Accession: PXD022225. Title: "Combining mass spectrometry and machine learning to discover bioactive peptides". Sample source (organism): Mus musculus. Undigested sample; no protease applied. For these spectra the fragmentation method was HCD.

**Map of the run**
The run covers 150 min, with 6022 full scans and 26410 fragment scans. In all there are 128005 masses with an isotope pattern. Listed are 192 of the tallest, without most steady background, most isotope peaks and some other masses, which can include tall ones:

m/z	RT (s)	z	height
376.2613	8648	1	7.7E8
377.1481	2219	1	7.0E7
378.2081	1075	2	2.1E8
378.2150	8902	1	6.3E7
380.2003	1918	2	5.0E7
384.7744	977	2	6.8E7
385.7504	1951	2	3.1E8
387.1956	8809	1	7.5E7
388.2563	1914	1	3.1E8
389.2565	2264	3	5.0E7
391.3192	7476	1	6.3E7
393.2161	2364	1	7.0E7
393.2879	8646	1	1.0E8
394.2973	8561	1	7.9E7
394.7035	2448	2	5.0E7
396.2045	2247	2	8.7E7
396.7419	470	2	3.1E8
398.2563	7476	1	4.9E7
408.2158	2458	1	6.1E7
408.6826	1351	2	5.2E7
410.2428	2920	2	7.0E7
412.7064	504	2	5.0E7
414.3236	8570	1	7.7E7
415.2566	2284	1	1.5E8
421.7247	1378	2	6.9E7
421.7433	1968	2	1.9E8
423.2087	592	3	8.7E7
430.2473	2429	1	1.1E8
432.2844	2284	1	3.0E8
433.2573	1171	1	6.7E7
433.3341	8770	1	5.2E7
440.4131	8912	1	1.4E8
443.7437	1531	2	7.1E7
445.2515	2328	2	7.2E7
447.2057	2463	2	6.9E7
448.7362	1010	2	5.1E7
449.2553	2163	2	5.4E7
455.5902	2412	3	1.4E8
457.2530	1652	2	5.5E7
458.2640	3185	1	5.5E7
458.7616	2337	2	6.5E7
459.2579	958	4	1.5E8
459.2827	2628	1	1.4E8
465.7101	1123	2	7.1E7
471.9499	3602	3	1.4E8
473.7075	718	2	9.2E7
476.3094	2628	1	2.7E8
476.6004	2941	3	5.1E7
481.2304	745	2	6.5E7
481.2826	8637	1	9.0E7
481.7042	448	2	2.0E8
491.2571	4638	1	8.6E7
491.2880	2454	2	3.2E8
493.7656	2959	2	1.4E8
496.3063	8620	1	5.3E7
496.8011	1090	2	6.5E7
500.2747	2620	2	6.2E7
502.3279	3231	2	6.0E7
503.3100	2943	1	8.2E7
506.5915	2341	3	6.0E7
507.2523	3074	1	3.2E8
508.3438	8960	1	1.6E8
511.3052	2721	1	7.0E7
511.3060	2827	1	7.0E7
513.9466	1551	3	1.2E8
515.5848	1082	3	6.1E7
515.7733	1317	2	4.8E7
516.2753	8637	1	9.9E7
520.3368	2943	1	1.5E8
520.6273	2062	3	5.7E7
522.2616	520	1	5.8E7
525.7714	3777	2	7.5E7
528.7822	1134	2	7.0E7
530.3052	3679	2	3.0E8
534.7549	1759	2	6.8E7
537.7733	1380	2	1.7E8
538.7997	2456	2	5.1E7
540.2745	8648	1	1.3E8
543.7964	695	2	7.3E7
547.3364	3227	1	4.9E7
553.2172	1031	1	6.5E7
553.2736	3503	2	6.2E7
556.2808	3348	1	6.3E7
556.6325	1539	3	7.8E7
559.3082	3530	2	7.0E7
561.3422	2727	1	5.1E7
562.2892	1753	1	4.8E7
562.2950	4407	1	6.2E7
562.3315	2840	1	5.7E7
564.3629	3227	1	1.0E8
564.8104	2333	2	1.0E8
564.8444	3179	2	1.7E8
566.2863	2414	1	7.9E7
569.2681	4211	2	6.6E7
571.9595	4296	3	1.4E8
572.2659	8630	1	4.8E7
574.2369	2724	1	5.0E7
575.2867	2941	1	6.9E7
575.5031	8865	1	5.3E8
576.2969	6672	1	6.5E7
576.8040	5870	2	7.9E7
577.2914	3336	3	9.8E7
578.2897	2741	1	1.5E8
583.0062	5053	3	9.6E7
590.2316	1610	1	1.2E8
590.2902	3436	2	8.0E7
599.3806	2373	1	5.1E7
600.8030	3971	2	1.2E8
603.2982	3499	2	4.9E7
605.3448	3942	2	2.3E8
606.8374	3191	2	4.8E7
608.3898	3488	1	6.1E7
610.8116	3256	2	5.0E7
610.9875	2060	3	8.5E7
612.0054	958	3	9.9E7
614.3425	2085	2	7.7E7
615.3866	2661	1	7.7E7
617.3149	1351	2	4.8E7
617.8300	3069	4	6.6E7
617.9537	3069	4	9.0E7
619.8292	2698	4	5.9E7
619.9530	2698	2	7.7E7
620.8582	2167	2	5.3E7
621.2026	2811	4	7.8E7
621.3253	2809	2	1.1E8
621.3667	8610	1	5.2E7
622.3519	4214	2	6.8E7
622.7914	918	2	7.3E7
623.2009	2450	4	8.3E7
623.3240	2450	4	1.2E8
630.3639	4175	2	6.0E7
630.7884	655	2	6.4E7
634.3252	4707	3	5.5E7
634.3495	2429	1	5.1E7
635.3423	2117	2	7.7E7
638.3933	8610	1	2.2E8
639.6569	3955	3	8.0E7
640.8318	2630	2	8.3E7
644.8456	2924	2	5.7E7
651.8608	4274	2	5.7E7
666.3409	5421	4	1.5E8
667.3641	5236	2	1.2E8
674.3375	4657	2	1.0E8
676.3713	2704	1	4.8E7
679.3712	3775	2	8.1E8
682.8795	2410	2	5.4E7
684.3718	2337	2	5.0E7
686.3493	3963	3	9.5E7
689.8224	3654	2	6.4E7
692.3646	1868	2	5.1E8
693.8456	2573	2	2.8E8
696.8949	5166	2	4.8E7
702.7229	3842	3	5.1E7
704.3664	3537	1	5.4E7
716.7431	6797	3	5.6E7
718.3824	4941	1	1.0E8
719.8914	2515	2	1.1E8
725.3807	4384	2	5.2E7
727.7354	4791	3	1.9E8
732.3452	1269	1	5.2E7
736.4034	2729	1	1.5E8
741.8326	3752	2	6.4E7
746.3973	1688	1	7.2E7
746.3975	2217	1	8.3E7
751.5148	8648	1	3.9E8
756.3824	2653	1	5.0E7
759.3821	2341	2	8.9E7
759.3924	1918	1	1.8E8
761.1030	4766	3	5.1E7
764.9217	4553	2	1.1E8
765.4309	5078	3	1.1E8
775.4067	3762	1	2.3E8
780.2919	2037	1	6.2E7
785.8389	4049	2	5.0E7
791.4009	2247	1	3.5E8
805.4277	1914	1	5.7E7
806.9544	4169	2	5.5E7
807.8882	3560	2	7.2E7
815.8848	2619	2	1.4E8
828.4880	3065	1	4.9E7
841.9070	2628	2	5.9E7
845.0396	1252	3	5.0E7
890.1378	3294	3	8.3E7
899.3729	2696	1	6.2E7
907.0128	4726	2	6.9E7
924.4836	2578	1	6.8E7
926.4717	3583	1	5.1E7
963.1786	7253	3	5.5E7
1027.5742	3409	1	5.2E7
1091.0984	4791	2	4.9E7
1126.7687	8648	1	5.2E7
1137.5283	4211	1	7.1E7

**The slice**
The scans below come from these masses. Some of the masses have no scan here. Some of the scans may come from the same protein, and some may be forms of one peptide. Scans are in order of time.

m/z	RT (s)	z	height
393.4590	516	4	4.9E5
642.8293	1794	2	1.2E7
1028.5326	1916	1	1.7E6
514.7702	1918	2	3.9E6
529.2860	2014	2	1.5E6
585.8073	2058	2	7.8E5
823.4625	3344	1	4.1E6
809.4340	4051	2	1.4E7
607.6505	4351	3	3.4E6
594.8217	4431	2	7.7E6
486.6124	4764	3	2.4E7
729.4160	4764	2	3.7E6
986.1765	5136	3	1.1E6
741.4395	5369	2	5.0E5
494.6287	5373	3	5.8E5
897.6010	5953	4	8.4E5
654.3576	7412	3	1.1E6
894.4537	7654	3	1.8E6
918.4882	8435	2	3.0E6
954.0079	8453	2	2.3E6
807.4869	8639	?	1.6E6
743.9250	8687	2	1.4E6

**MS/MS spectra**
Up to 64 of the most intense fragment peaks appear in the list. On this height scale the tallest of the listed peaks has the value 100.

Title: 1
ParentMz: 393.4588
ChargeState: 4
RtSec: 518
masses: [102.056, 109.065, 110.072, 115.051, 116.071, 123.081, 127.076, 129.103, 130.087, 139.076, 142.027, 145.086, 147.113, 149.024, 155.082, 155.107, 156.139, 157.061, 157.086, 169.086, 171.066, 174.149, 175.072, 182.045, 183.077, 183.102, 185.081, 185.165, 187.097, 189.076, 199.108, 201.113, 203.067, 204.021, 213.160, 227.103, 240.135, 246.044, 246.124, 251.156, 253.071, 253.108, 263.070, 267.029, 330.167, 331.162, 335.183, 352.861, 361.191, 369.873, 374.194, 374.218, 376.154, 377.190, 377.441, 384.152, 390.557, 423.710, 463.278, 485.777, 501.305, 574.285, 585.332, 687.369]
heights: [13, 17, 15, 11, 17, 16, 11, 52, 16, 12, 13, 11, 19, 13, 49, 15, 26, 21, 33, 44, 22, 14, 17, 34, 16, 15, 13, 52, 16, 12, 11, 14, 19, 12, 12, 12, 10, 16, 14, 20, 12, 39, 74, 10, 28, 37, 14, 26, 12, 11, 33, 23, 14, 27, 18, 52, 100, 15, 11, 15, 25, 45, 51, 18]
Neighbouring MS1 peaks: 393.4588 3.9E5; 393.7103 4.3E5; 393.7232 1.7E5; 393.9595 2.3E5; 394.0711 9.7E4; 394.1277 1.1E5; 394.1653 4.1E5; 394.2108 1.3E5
Peptide matches:
1. QASDPEEKGKPGSIK (prob. 0.60)
From: Purkinje cell protein 4-like protein 1 (Pcp4l1, Q6W8Q3), if the peptide is right
Interpreted peaks:
  147.113 y1 +K
  501.305 y5
  251.156 y5++
  585.332 y11++
  390.557 y11+++
  129.103 y1-H2O
  130.087 y1-NH3
  463.278 y9-H2O++
  183.077 b2-NH3
  384.152 b4-H2O
  102.056 E immonium

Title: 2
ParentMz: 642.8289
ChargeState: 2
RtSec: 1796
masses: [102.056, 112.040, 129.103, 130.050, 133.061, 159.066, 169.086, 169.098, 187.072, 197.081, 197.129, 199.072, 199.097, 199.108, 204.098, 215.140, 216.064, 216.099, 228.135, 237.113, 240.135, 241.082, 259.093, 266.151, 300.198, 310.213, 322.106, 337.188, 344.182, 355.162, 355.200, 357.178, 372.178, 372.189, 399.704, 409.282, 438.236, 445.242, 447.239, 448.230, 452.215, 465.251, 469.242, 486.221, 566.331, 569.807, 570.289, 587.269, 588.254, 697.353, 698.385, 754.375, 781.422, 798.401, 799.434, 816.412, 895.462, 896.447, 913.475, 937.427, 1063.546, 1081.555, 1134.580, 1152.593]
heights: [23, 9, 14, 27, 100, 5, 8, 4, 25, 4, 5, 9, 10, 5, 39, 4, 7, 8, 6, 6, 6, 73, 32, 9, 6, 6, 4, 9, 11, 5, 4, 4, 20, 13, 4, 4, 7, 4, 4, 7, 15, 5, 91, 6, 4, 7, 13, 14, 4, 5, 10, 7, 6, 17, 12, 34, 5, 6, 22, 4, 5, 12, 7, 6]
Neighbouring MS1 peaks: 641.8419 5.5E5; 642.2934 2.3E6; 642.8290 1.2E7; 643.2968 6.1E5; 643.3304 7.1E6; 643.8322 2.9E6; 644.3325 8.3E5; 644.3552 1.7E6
Peptide matches:
1. (+42.01)-SELNTKTPPAAN (prob. 0.99)
From: Purkinje cell protein 4-like protein 1 (Pcp4l1, Q6W8Q3)
Interpreted peaks:
  133.061 y1 +N
  204.098 y2 +A
  372.189 y4 +PA
  469.242 y5 +P
  570.289 y6 +T
  698.385 y7 +K
  799.434 y8 +T
  130.050 b1 +(+42.01)-S
  259.093 b2 +E
  372.178 b3 +L
  486.221 b4 +N
  587.269 b5 +T
  816.412 b7 +KT
  1081.555 b10 +PPA
  1152.593 b11 +A
  187.072 y2-NH3
  355.162 y4-NH3
  452.215 y5-NH3
  781.422 y8-H2O
  241.082 b2-H2O
  697.353 b6-H2O
  798.401 b7-H2O
  399.704 b7-H2O++
  895.462 b8-H2O
  896.447 b8-NH3
  448.230 b8-H2O++
  1063.546 b10-H2O
  1134.580 b11-H2O
  102.056 a1
  344.182 a3
  169.098 int. PA
  199.108 int. TP
  216.099 int. NT
  228.135 int. LN
  240.135 int. PAA
  266.151 int. PPA
  337.188 int. PPAA
  357.178 int. ELN
  445.242 int. NTKT

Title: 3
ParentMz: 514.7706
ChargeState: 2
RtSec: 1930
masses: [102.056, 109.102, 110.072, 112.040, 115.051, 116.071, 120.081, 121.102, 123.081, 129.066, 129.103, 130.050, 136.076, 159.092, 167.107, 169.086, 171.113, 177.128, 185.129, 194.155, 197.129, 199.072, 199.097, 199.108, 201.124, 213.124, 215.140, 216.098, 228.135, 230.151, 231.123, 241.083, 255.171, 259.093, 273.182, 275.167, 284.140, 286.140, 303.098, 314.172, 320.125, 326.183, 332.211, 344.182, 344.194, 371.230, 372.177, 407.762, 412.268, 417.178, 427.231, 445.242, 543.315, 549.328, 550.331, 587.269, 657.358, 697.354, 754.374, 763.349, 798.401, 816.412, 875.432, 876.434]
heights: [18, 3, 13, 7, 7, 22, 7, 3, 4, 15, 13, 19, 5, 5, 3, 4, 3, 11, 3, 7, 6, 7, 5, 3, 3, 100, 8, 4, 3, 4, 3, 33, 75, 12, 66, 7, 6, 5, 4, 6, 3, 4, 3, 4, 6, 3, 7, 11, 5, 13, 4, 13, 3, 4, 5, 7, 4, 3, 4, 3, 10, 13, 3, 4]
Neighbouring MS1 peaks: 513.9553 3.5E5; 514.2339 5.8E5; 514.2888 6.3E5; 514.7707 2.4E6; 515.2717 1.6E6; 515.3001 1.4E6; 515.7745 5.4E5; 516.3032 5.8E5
Against scan 2, the neutral mass is about 256.12 Da lighter. Shared peaks include scan 2's b1, b2, b3, b5 and b7. Shifted by that mass: scan 2's y4 to 116.071 (y1 here), y5 to 213.124 (y2 here), y6 to 314.172 (y3 here), y8 to 543.315 (y5 here).
Peptide matches:
1. (+42.01)-SELNTKTPP (prob. 0.99)
From: Purkinje cell protein 4-like protein 1 (Pcp4l1, Q6W8Q3)
Interpreted peaks:
  116.071 y1 +P
  213.124 y2 +P
  314.172 y3 +T
  543.315 y5 +TK
  657.358 y6 +N
  130.050 b1 +(+42.01)-S
  259.093 b2 +E
  372.177 b3 +L
  587.269 b5 +NT
  816.412 b7 +KT
  241.083 b2-H2O
  697.354 b6-H2O
  798.401 b7-H2O
  102.056 a1
  344.182 a3
  326.183 int. NTK-H2O
  344.194 int. NTK
  445.242 int. NTKT

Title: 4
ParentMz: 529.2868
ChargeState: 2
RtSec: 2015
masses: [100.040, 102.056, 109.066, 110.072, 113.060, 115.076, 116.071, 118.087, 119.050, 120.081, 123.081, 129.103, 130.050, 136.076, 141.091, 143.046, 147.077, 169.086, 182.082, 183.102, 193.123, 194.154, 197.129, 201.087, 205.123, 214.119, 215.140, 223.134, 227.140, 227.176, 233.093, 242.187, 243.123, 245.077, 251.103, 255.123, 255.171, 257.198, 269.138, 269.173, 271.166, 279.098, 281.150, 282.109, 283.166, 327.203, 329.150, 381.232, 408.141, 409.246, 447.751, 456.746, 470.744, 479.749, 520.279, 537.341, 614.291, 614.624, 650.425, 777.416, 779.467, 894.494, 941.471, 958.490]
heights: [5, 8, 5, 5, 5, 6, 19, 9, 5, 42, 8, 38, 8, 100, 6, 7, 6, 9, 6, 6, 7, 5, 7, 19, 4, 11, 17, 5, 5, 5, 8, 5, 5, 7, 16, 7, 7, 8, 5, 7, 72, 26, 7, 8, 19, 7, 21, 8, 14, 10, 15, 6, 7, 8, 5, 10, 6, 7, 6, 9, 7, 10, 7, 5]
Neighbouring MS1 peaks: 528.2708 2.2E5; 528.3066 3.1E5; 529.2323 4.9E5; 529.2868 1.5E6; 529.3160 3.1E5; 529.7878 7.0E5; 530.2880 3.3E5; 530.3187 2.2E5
Peptide matches:
1. YDEIKKYV (prob. 0.99)
From: ADP/ATP translocase 1 (Slc25a4, P48962)
Interpreted peaks:
  118.087 y1 +V
  281.150 y2 +Y
  409.246 y3 +K
  537.341 y4 +K
  269.173 y4++
  650.425 y5 +I
  779.467 y6 +E
  894.494 y7 +D
  447.751 y7++
  279.098 b2 +YD
  408.141 b3 +E
  777.416 b6 +IKK
  470.744 b7++ +Y
  381.232 y6-H2O++
  251.103 a2
  520.279 parent-H2O++
  102.056 E immonium
  136.076 Y immonium

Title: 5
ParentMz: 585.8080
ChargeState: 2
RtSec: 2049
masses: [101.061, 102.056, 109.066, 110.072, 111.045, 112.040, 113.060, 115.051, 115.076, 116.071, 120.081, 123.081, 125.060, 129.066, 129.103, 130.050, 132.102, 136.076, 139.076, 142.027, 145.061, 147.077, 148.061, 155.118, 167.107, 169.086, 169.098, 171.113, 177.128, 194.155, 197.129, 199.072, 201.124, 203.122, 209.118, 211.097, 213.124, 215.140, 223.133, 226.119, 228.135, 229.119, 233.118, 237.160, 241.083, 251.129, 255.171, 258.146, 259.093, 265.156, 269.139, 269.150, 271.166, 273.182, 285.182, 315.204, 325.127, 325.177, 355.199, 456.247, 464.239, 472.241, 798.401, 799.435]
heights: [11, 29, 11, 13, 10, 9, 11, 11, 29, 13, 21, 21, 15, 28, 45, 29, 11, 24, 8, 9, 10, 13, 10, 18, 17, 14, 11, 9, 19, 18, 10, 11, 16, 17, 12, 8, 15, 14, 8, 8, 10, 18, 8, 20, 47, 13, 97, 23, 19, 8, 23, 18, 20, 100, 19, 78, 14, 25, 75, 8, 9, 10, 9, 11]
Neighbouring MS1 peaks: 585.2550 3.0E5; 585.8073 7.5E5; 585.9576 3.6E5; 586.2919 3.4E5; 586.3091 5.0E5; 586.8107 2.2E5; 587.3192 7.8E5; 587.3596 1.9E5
Relative to scan 2, this peptide measures about 114.04 Da lighter. The peaks in common include that scan's b1 and b2. Moved by the same mass: scan 2's y4 to 258.146 (y3 here), y5 to 355.199 (y4 here), y6 to 456.247 (y5 here).
Peptide matches:
1. (+42.01)-SELNTKTPPAA (prob. 0.95)
From: Purkinje cell protein 4-like protein 1 (Pcp4l1, Q6W8Q3)
Interpreted peaks:
  258.146 y3 +PAA
  355.199 y4 +P
  456.247 y5 +T
  799.435 y8 +NTK
  130.050 b1 +(+42.01)-S
  259.093 b2 +E
  241.083 b2-H2O
  798.401 b7-H2O
  102.056 a1

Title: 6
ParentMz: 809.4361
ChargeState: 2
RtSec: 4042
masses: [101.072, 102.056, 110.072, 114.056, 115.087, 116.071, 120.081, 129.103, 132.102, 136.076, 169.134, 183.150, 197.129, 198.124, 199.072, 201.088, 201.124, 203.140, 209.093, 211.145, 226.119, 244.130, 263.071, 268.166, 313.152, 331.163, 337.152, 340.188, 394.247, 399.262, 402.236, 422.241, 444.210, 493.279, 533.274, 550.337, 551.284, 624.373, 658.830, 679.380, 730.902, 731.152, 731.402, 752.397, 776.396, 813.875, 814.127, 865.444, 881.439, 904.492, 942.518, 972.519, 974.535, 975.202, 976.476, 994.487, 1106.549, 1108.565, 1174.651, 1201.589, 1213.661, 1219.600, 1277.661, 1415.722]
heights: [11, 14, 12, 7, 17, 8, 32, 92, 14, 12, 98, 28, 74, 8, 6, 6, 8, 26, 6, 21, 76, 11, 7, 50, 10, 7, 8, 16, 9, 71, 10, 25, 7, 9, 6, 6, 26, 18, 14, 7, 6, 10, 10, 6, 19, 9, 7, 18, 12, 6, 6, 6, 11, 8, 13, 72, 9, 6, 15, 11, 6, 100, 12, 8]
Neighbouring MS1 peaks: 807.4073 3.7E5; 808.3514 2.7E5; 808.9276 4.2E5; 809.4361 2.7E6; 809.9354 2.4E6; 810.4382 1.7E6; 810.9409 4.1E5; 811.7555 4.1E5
Peptide matches:
1. (+42.01)-ASDKPGPGLEPQPVAL (prob. 0.99)
From: Neurobeachin (Nbea, Q9EPN1)
Interpreted peaks:
  132.102 y1 +L
  203.140 y2 +A
  399.262 y4 +PV
  624.373 y6 +PQ
  1174.651 y12
  114.056 b1 +(+42.01)-A
  201.088 b2 +S
  444.210 b4 +DK
  865.444 b9
  994.487 b10 +E
  1219.600 b12 +PQ
  658.830 b13++ +P
  1415.722 b14 +V
  976.476 b10-H2O
  1201.589 b12-H2O
  268.166 int. PGL
  313.152 int. SDK-H2O
  331.163 int. SDK
  340.188 int. LEP
  422.241 int. PQPV
  493.279 int. PQPVA
  551.284 int. PGPGLE
  101.072 Q immonium
  102.056 E immonium

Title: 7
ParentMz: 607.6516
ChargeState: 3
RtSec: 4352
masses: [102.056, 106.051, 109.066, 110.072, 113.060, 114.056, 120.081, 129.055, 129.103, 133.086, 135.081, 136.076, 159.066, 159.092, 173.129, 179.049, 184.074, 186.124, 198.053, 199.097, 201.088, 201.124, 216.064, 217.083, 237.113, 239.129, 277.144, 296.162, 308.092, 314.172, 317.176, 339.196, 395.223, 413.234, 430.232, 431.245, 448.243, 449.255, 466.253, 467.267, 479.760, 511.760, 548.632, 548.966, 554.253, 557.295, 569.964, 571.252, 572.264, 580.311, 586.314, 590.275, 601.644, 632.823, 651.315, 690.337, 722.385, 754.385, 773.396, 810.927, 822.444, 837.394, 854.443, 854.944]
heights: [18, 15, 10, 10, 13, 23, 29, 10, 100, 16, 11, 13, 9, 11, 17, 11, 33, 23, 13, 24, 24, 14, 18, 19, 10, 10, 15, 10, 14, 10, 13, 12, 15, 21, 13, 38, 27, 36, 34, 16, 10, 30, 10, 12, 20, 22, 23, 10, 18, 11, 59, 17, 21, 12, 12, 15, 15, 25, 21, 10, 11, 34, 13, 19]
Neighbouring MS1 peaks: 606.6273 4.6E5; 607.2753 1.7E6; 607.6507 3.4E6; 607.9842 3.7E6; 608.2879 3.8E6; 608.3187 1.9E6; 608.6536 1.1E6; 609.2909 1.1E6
Peptide matches:
1. (+42.01)-ASLKDLEGKWRLM(+15.99)ES (prob. 0.99)
From: Fatty acid-binding protein 5 (Fabp5, Q05816)
Interpreted peaks:
  106.051 y1 +S
  651.315 y5
  837.394 y6 +W
  511.760 y8++ +GK
  632.823 y10++ +LE
  690.337 y11++ +D
  754.385 y12++ +K
  810.927 y13++ +L
  854.443 y14++ +S
  569.964 y14+++
  114.056 b1 +(+42.01)-A
  201.088 b2 +S
  314.172 b3 +L
  557.295 b5 +KD
  217.083 y2-H2O
  773.396 y6-CH4SO
  479.760 y8-CH4SO++
  722.385 y12-CH4SO++
  822.444 y14-CH4SO++
  296.162 b3-H2O
  586.314 parent-CH4SO+++
  601.644 parent-H2O+++
  102.056 E immonium
  159.092 W immonium
  854.944 y14++ iso1

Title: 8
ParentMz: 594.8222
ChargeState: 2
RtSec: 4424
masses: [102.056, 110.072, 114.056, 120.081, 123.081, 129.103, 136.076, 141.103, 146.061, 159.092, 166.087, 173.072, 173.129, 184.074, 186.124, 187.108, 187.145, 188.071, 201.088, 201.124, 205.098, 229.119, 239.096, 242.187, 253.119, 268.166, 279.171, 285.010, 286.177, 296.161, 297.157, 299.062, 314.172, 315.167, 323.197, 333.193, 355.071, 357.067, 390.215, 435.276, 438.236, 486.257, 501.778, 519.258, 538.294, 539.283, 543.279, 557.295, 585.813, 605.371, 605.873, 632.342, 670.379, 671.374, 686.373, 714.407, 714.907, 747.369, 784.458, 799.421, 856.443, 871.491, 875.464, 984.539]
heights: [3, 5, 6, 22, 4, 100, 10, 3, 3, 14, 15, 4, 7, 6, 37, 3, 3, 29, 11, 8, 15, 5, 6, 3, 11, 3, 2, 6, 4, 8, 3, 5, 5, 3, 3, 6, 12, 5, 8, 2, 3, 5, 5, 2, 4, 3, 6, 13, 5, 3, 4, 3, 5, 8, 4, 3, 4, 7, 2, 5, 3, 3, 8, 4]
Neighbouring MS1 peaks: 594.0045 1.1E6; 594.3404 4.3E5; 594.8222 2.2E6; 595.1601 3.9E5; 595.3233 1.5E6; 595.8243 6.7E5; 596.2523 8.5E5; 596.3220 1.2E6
Relative to scan 7, the neutral mass is about 632.30 Da lighter. The peaks in common include scan 7's b1, b2, b3 and b5. Moved by the same mass, divided by the ion's charge: scan 7's y6 to 205.098 (y1 here), y12++ to 438.236 (y7++ here), y14++ to 538.294 (y9++ here).
Peptide matches:
1. (+42.01)-ASLKDLEGKW (prob. 0.99)
From: Fatty acid-binding protein 5 (Fabp5, Q05816)
Interpreted peaks:
  205.098 y1 +W
  333.193 y2 +K
  390.215 y3 +G
  519.258 y4 +E
  632.342 y5 +L
  747.369 y6 +D
  875.464 y7 +K
  438.236 y7++
  538.294 y9++ +SL
  114.056 b1 +(+42.01)-A
  201.088 b2 +S
  314.172 b3 +L
  557.295 b5 +KD
  670.379 b6 +L
  799.421 b7 +E
  856.443 b8 +G
  984.539 b9 +K
  296.161 b3-H2O
  539.283 b5-H2O
  286.177 a3
  585.813 parent-H2O++
  297.157 int. EGK-H2O
  315.167 int. EGK
  486.257 int. KDLE
  102.056 E immonium
  159.092 W immonium

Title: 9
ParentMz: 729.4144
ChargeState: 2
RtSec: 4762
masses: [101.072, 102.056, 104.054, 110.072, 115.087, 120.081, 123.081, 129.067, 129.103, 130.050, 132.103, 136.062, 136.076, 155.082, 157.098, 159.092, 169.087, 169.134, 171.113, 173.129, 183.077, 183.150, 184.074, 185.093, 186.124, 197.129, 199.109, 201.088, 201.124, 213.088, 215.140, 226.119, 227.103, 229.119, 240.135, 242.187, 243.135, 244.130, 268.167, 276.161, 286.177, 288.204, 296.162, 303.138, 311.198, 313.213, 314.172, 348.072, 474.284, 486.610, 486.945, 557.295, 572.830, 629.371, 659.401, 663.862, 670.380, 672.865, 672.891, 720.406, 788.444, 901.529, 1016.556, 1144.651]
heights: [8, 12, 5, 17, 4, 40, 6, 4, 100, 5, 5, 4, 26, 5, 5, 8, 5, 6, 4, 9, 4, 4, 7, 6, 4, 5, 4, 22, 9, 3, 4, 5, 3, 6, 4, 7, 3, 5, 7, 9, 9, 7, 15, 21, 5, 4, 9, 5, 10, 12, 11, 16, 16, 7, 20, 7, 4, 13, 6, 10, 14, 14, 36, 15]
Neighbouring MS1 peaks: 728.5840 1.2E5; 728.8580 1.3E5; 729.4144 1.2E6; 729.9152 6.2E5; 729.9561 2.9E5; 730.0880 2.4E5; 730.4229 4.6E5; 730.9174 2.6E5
Compared with scan 8, this peptide measures about 269.18 Da heavier. The peaks in common include scan 8's b2, b3, b5 and b6. Shifted by that mass: that scan's y1 to 474.284 (y3 here), y3 to 659.401 (y5 here), y4 to 788.444 (y6 here), y5 to 901.529 (y7 here), y6 to 1016.556 (y8 here).
Peptide matches:
1. (+42.01)-ASLKDLEGKWRL (prob. 0.99)
From: Fatty acid-binding protein 5 (Fabp5, Q05816)
Interpreted peaks:
  132.103 y1 +L
  288.204 y2 +R
  474.284 y3 +W
  659.401 y5 +GK
  788.444 y6 +E
  901.529 y7 +L
  1016.556 y8 +D
  1144.651 y9 +K
  572.830 y9++
  629.371 y10++ +L
  672.891 y11++ +S
  201.088 b2 +(+42.01)-AS
  314.172 b3 +L
  557.295 b5 +KD
  670.380 b6 +L
  663.862 b11++
  183.077 b2-H2O
  296.162 b3-H2O
  286.177 a3
  720.406 parent-H2O++
  102.056 E immonium
  159.092 W immonium

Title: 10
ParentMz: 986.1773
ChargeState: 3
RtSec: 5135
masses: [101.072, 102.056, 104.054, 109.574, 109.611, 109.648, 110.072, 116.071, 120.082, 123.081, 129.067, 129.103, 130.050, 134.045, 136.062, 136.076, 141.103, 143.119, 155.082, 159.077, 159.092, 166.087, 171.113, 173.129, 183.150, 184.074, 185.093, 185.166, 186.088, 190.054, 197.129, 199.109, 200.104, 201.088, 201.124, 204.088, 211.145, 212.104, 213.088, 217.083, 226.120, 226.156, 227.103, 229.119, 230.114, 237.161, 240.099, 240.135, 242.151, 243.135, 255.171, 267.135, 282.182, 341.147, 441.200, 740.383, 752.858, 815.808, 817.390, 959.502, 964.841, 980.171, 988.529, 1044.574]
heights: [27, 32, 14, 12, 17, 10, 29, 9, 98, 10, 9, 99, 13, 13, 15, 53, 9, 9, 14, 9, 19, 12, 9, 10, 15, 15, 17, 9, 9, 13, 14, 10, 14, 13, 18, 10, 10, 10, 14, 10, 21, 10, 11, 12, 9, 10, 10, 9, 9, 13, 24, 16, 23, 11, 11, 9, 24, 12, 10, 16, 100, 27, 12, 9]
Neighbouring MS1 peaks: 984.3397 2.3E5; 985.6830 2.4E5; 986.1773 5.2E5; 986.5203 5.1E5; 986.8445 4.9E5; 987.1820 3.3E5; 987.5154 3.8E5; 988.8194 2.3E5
Peptide matches: not identified

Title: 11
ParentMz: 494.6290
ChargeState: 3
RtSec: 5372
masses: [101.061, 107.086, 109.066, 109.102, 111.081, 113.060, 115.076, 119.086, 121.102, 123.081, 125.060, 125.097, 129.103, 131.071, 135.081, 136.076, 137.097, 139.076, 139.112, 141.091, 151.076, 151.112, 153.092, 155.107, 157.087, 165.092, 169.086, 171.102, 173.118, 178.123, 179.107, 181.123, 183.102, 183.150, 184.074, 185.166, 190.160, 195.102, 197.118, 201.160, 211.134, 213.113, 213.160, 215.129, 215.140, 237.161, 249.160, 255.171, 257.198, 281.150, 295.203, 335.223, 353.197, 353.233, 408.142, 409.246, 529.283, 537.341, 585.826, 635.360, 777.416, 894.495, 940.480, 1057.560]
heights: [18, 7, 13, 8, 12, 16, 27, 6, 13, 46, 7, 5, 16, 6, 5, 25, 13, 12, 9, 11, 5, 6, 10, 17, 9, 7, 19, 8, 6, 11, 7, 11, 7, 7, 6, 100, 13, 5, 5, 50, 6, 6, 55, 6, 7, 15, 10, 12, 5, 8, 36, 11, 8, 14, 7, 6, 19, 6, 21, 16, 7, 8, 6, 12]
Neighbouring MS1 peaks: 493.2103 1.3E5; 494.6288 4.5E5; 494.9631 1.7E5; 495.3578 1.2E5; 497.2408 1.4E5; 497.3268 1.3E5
Relative to scan 4, this peptide measures about 424.31 Da heavier. Shared peaks include scan 4's y2, y3, y4 and y7.
Peptide matches:
1. VLVLYDEIKKYV (prob. 0.99)
From: ADP/ATP translocase 1 (Slc25a4, P48962)
Interpreted peaks:
  281.150 y2 +YV
  409.246 y3 +K
  537.341 y4 +K
  894.495 y7 +DEI
  1057.560 y8 +Y
  529.283 y8++
  585.826 y9++ +L
  635.360 y10++ +V
  213.160 b2 +VL
  185.166 a2
  408.142 int. YDE
  136.076 Y immonium

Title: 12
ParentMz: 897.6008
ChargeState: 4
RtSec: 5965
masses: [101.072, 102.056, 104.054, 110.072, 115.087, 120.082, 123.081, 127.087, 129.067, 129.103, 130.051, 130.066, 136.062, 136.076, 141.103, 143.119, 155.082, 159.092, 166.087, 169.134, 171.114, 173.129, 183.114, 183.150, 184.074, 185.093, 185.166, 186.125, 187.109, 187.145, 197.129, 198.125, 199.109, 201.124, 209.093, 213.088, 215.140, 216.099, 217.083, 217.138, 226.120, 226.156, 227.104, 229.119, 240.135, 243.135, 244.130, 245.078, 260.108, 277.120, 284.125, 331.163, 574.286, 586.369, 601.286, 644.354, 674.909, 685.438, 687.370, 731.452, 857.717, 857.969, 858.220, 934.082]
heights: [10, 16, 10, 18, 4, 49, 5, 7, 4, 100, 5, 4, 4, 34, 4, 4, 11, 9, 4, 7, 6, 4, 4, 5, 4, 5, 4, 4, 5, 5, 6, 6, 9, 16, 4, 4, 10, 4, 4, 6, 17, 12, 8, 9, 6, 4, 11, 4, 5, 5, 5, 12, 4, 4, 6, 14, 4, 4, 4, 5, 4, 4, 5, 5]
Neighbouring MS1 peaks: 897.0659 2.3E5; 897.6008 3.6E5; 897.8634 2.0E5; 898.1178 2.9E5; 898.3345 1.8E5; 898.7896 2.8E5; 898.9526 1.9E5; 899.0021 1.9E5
Peptide matches: unknown

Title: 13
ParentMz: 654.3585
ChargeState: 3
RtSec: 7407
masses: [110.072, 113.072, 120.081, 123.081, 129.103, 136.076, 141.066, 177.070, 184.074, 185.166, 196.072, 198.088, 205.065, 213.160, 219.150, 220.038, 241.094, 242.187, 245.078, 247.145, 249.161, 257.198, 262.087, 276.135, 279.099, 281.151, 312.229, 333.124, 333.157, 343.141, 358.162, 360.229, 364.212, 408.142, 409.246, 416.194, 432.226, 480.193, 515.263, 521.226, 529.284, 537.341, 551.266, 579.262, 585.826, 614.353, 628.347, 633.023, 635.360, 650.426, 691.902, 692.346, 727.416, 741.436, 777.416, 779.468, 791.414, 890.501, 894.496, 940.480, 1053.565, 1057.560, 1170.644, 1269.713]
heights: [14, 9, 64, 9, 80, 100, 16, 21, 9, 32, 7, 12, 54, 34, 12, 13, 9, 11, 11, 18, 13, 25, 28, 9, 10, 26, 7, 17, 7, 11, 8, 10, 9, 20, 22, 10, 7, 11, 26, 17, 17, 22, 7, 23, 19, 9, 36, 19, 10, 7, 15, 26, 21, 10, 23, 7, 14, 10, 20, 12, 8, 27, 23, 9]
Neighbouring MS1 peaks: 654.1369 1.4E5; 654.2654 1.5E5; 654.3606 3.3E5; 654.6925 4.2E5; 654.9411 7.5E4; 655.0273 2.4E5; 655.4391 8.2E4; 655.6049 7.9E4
Relative to scan 11, the neutral mass is about 479.19 Da heavier. Recurring here: scan 11's y2, y3, y4, y7, y8, y8++, y9++ and y10++. Moved by the same mass: that scan's b2 to 692.346 (b7 here).
Peptide matches:
1. M(+15.99)GGAFVLVLYDEIKKYV (prob. 0.99)
From: ADP/ATP translocase 1 (Slc25a4, P48962)
Interpreted peaks:
  281.151 y2 +YV
  409.246 y3 +K
  537.341 y4 +K
  650.426 y5 +I
  779.468 y6 +E
  894.496 y7 +D
  1057.560 y8 +Y
  529.284 y8++
  1170.644 y9 +L
  585.826 y9++
  1269.713 y10 +V
  635.360 y10++
  691.902 y11++ +L
  741.436 y12++ +V
  205.065 b2 +M(+15.99)G
  262.087 b3 +G
  333.124 b4 +A
  480.193 b5 +F
  579.262 b6 +V
  692.346 b7 +L
  791.414 b8 +V
  141.066 b2-CH4SO
  198.088 b3-CH4SO
  416.194 b5-CH4SO
  515.263 b6-CH4SO
  628.347 b7-CH4SO
  727.416 b8-CH4SO
  177.070 a2
  551.266 a6
  633.023 parent-CH4SO+++
  185.166 int. VL-CO
  213.160 int. VL
  219.150 int. FV-CO
  242.187 int. IK
  245.078 int. DE
  247.145 int. FV
  257.198 int. KK
  276.135 int. GAF
  279.099 int. YD
  312.229 int. VLV
  333.157 int. GGAF
  358.162 int. DEI
  360.229 int. FVL
  408.142 int. YDE
  521.226 int. LYDE
  120.081 F immonium
  136.076 Y immonium

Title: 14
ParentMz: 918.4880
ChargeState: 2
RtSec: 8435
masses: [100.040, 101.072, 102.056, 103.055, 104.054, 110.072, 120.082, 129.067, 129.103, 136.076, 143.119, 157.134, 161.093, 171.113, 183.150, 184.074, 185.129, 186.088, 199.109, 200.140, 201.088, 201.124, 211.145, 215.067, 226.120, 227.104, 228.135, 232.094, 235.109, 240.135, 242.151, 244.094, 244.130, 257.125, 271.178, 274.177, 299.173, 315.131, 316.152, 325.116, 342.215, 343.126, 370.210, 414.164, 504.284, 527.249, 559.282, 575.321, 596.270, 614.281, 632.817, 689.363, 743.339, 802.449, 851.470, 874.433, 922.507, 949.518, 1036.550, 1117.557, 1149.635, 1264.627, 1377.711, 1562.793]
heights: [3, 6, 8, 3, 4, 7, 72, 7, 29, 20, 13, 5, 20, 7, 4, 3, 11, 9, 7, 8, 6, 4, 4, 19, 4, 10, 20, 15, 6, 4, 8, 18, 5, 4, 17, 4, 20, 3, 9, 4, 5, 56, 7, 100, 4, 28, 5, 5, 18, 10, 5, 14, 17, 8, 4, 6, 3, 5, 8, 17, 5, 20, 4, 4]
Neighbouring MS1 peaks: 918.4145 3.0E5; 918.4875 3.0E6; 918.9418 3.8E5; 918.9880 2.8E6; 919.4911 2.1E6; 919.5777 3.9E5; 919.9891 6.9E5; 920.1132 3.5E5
Peptide matches:
1. (+42.01)-GDQALSFLKDFLAGGIAA (prob. 0.99)
From: ADP/ATP translocase 1 (Slc25a4, P48962)
Interpreted peaks:
  161.093 y2 +AA
  274.177 y3 +I
  100.040 b1 +(+42.01)-G
  215.067 b2 +D
  343.126 b3 +Q
  414.164 b4 +A
  527.249 b5 +L
  614.281 b6 +S
  874.433 b8 +FL
  1117.557 b10 +KD
  559.282 b10++
  1264.627 b11 +F
  632.817 b11++
  1377.711 b12 +L
  689.363 b12++
  1562.793 b15 +AGG
  802.449 y16-H2O++
  325.116 b3-H2O
  596.270 b6-H2O
  743.339 b7-H2O
  315.131 a3
  129.067 int. AG
  143.119 int. GI-CO
  157.134 int. AL-CO
  171.113 int. GI
  185.129 int. AL
  186.088 int. AGG
  201.124 int. LS
  228.135 int. GGI
  235.109 int. SF
  242.151 int. LAG
  244.094 int. DQ
  244.130 int. KD
  299.173 int. LAGG
  504.284 int. FLKD
  101.072 Q immonium
  120.082 F immonium

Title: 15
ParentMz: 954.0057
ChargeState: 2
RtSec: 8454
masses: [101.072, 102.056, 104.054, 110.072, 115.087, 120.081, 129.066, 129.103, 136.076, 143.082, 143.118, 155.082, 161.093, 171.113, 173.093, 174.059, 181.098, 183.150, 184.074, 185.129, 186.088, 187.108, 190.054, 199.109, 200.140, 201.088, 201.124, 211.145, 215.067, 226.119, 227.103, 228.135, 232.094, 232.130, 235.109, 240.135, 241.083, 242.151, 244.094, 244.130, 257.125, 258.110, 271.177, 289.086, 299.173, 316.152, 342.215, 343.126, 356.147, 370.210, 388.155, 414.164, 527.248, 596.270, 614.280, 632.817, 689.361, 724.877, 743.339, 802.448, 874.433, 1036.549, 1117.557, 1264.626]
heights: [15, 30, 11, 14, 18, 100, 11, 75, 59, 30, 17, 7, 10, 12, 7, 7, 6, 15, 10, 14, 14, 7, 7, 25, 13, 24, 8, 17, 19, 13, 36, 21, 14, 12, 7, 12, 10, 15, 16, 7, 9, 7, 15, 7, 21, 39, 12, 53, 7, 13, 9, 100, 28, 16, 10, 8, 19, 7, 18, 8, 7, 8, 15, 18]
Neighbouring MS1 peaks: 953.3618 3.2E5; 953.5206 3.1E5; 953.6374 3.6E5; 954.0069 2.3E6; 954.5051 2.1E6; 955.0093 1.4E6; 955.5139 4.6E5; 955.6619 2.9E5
Against scan 14, this peptide measures about 71.04 Da heavier. The peaks in common include scan 14's b5, b6, b8, b10, b11, b11++, b12++ and y2.
Peptide matches:
1. (+42.01)-GDQALSFLKDFLAGGIAAA (prob. 0.99)
From: ADP/ATP translocase 1 (Slc25a4, P48962)
Interpreted peaks:
  161.093 y2 +AA
  232.130 y3 +A
  215.067 b2 +(+42.01)-GD
  343.126 b3 +Q
  414.164 b4 +A
  527.248 b5 +L
  614.280 b6 +S
  874.433 b8 +FL
  1117.557 b10 +KD
  1264.626 b11 +F
  632.817 b11++
  689.361 b12++ +L
  724.877 b13++ +A
  143.082 y2-H2O
  596.270 b6-H2O
  743.339 b7-H2O
  186.088 int. AGG
  228.135 int. GGI
  242.151 int. LAG
  299.173 int. LAGG
  101.072 Q immonium
  120.081 F immonium

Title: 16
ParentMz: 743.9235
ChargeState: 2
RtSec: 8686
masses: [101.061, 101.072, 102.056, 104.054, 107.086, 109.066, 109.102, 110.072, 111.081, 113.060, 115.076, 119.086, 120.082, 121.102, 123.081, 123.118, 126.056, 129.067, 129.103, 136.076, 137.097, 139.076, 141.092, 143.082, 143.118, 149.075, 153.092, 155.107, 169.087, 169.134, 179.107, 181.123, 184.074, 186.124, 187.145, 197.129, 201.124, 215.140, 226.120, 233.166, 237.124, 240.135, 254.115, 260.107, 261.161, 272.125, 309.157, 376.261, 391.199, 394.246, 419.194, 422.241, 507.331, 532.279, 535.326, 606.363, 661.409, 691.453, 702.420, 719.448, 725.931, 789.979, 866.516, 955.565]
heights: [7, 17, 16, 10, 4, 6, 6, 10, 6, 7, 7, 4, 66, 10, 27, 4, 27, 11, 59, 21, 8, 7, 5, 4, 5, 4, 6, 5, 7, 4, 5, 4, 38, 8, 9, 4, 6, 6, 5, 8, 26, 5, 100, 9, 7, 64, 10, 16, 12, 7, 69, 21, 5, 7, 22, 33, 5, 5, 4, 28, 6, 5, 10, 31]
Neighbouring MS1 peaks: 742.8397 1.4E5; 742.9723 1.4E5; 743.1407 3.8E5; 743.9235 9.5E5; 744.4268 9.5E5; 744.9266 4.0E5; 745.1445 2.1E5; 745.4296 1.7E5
Peptide matches:
1. (+42.01)-TQFLPPNLLALFA (prob. 0.70)
From: U1 small nuclear ribonucleoprotein 70 kDa (Snrnp70, Q62376), if the peptide is right
Interpreted peaks:
  237.124 y2 +FA
  955.565 y9
  272.125 b2 +(+42.01)-TQ
  419.194 b3 +F
  532.279 b4 +L
  254.115 b2-H2O
  391.199 a3
  309.157 int. PPN
  422.241 int. LPPN
  535.326 int. PPNLL
  606.363 int. PPNLLA
  101.072 Q immonium
  120.082 F immonium

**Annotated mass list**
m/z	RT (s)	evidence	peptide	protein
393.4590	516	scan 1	QASDPEEKGKPGSIK (uncertain)	Pcp4l1, if the peptide is right
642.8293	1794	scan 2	(+42.01)-SELNTKTPPAAN	Pcp4l1
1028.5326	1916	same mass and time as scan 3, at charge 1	(+42.01)-SELNTKTPP	Pcp4l1
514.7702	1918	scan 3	(+42.01)-SELNTKTPP	Pcp4l1
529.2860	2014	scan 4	YDEIKKYV	Slc25a4
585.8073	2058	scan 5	(+42.01)-SELNTKTPPAA	Pcp4l1
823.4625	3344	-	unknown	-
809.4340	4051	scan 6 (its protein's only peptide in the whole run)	(+42.01)-ASDKPGPGLEPQPVAL	Nbea (rests on one peptide)
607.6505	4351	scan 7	(+42.01)-ASLKDLEGKWRLM(+15.99)ES	Fabp5
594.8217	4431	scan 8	(+42.01)-ASLKDLEGKW	Fabp5
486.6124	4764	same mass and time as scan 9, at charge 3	(+42.01)-ASLKDLEGKWRL	Fabp5
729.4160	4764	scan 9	(+42.01)-ASLKDLEGKWRL	Fabp5
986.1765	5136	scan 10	unknown	-
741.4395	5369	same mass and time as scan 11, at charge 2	VLVLYDEIKKYV	Slc25a4
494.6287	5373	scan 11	VLVLYDEIKKYV	Slc25a4
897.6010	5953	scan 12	unknown	-
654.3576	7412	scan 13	M(+15.99)GGAFVLVLYDEIKKYV	Slc25a4
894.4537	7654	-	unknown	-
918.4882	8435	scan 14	(+42.01)-GDQALSFLKDFLAGGIAA	Slc25a4
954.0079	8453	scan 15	(+42.01)-GDQALSFLKDFLAGGIAAA	Slc25a4
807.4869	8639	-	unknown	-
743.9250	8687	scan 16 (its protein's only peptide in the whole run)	(+42.01)-TQFLPPNLLALFA (uncertain)	Snrnp70, if the peptide is right (rests on one peptide)

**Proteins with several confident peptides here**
- Scans 2, 3 and 5: 3 peptides of Purkinje cell protein 4-like protein 1 (Pcp4l1, Q6W8Q3). These scans cover residues 2-13 of its 68 residues. Scan 1 may belong here too.
- Scans 4, 11, 13, 14 and 15: 5 peptides of ADP/ATP translocase 1 (Slc25a4, P48962). These scans cover residues 2-20 and 282-298 of its 298 residues.
- Scans 7, 8 and 9: 3 peptides of Fatty acid-binding protein 5 (Fabp5, Q05816). These scans cover residues 2-16 of its 135 residues.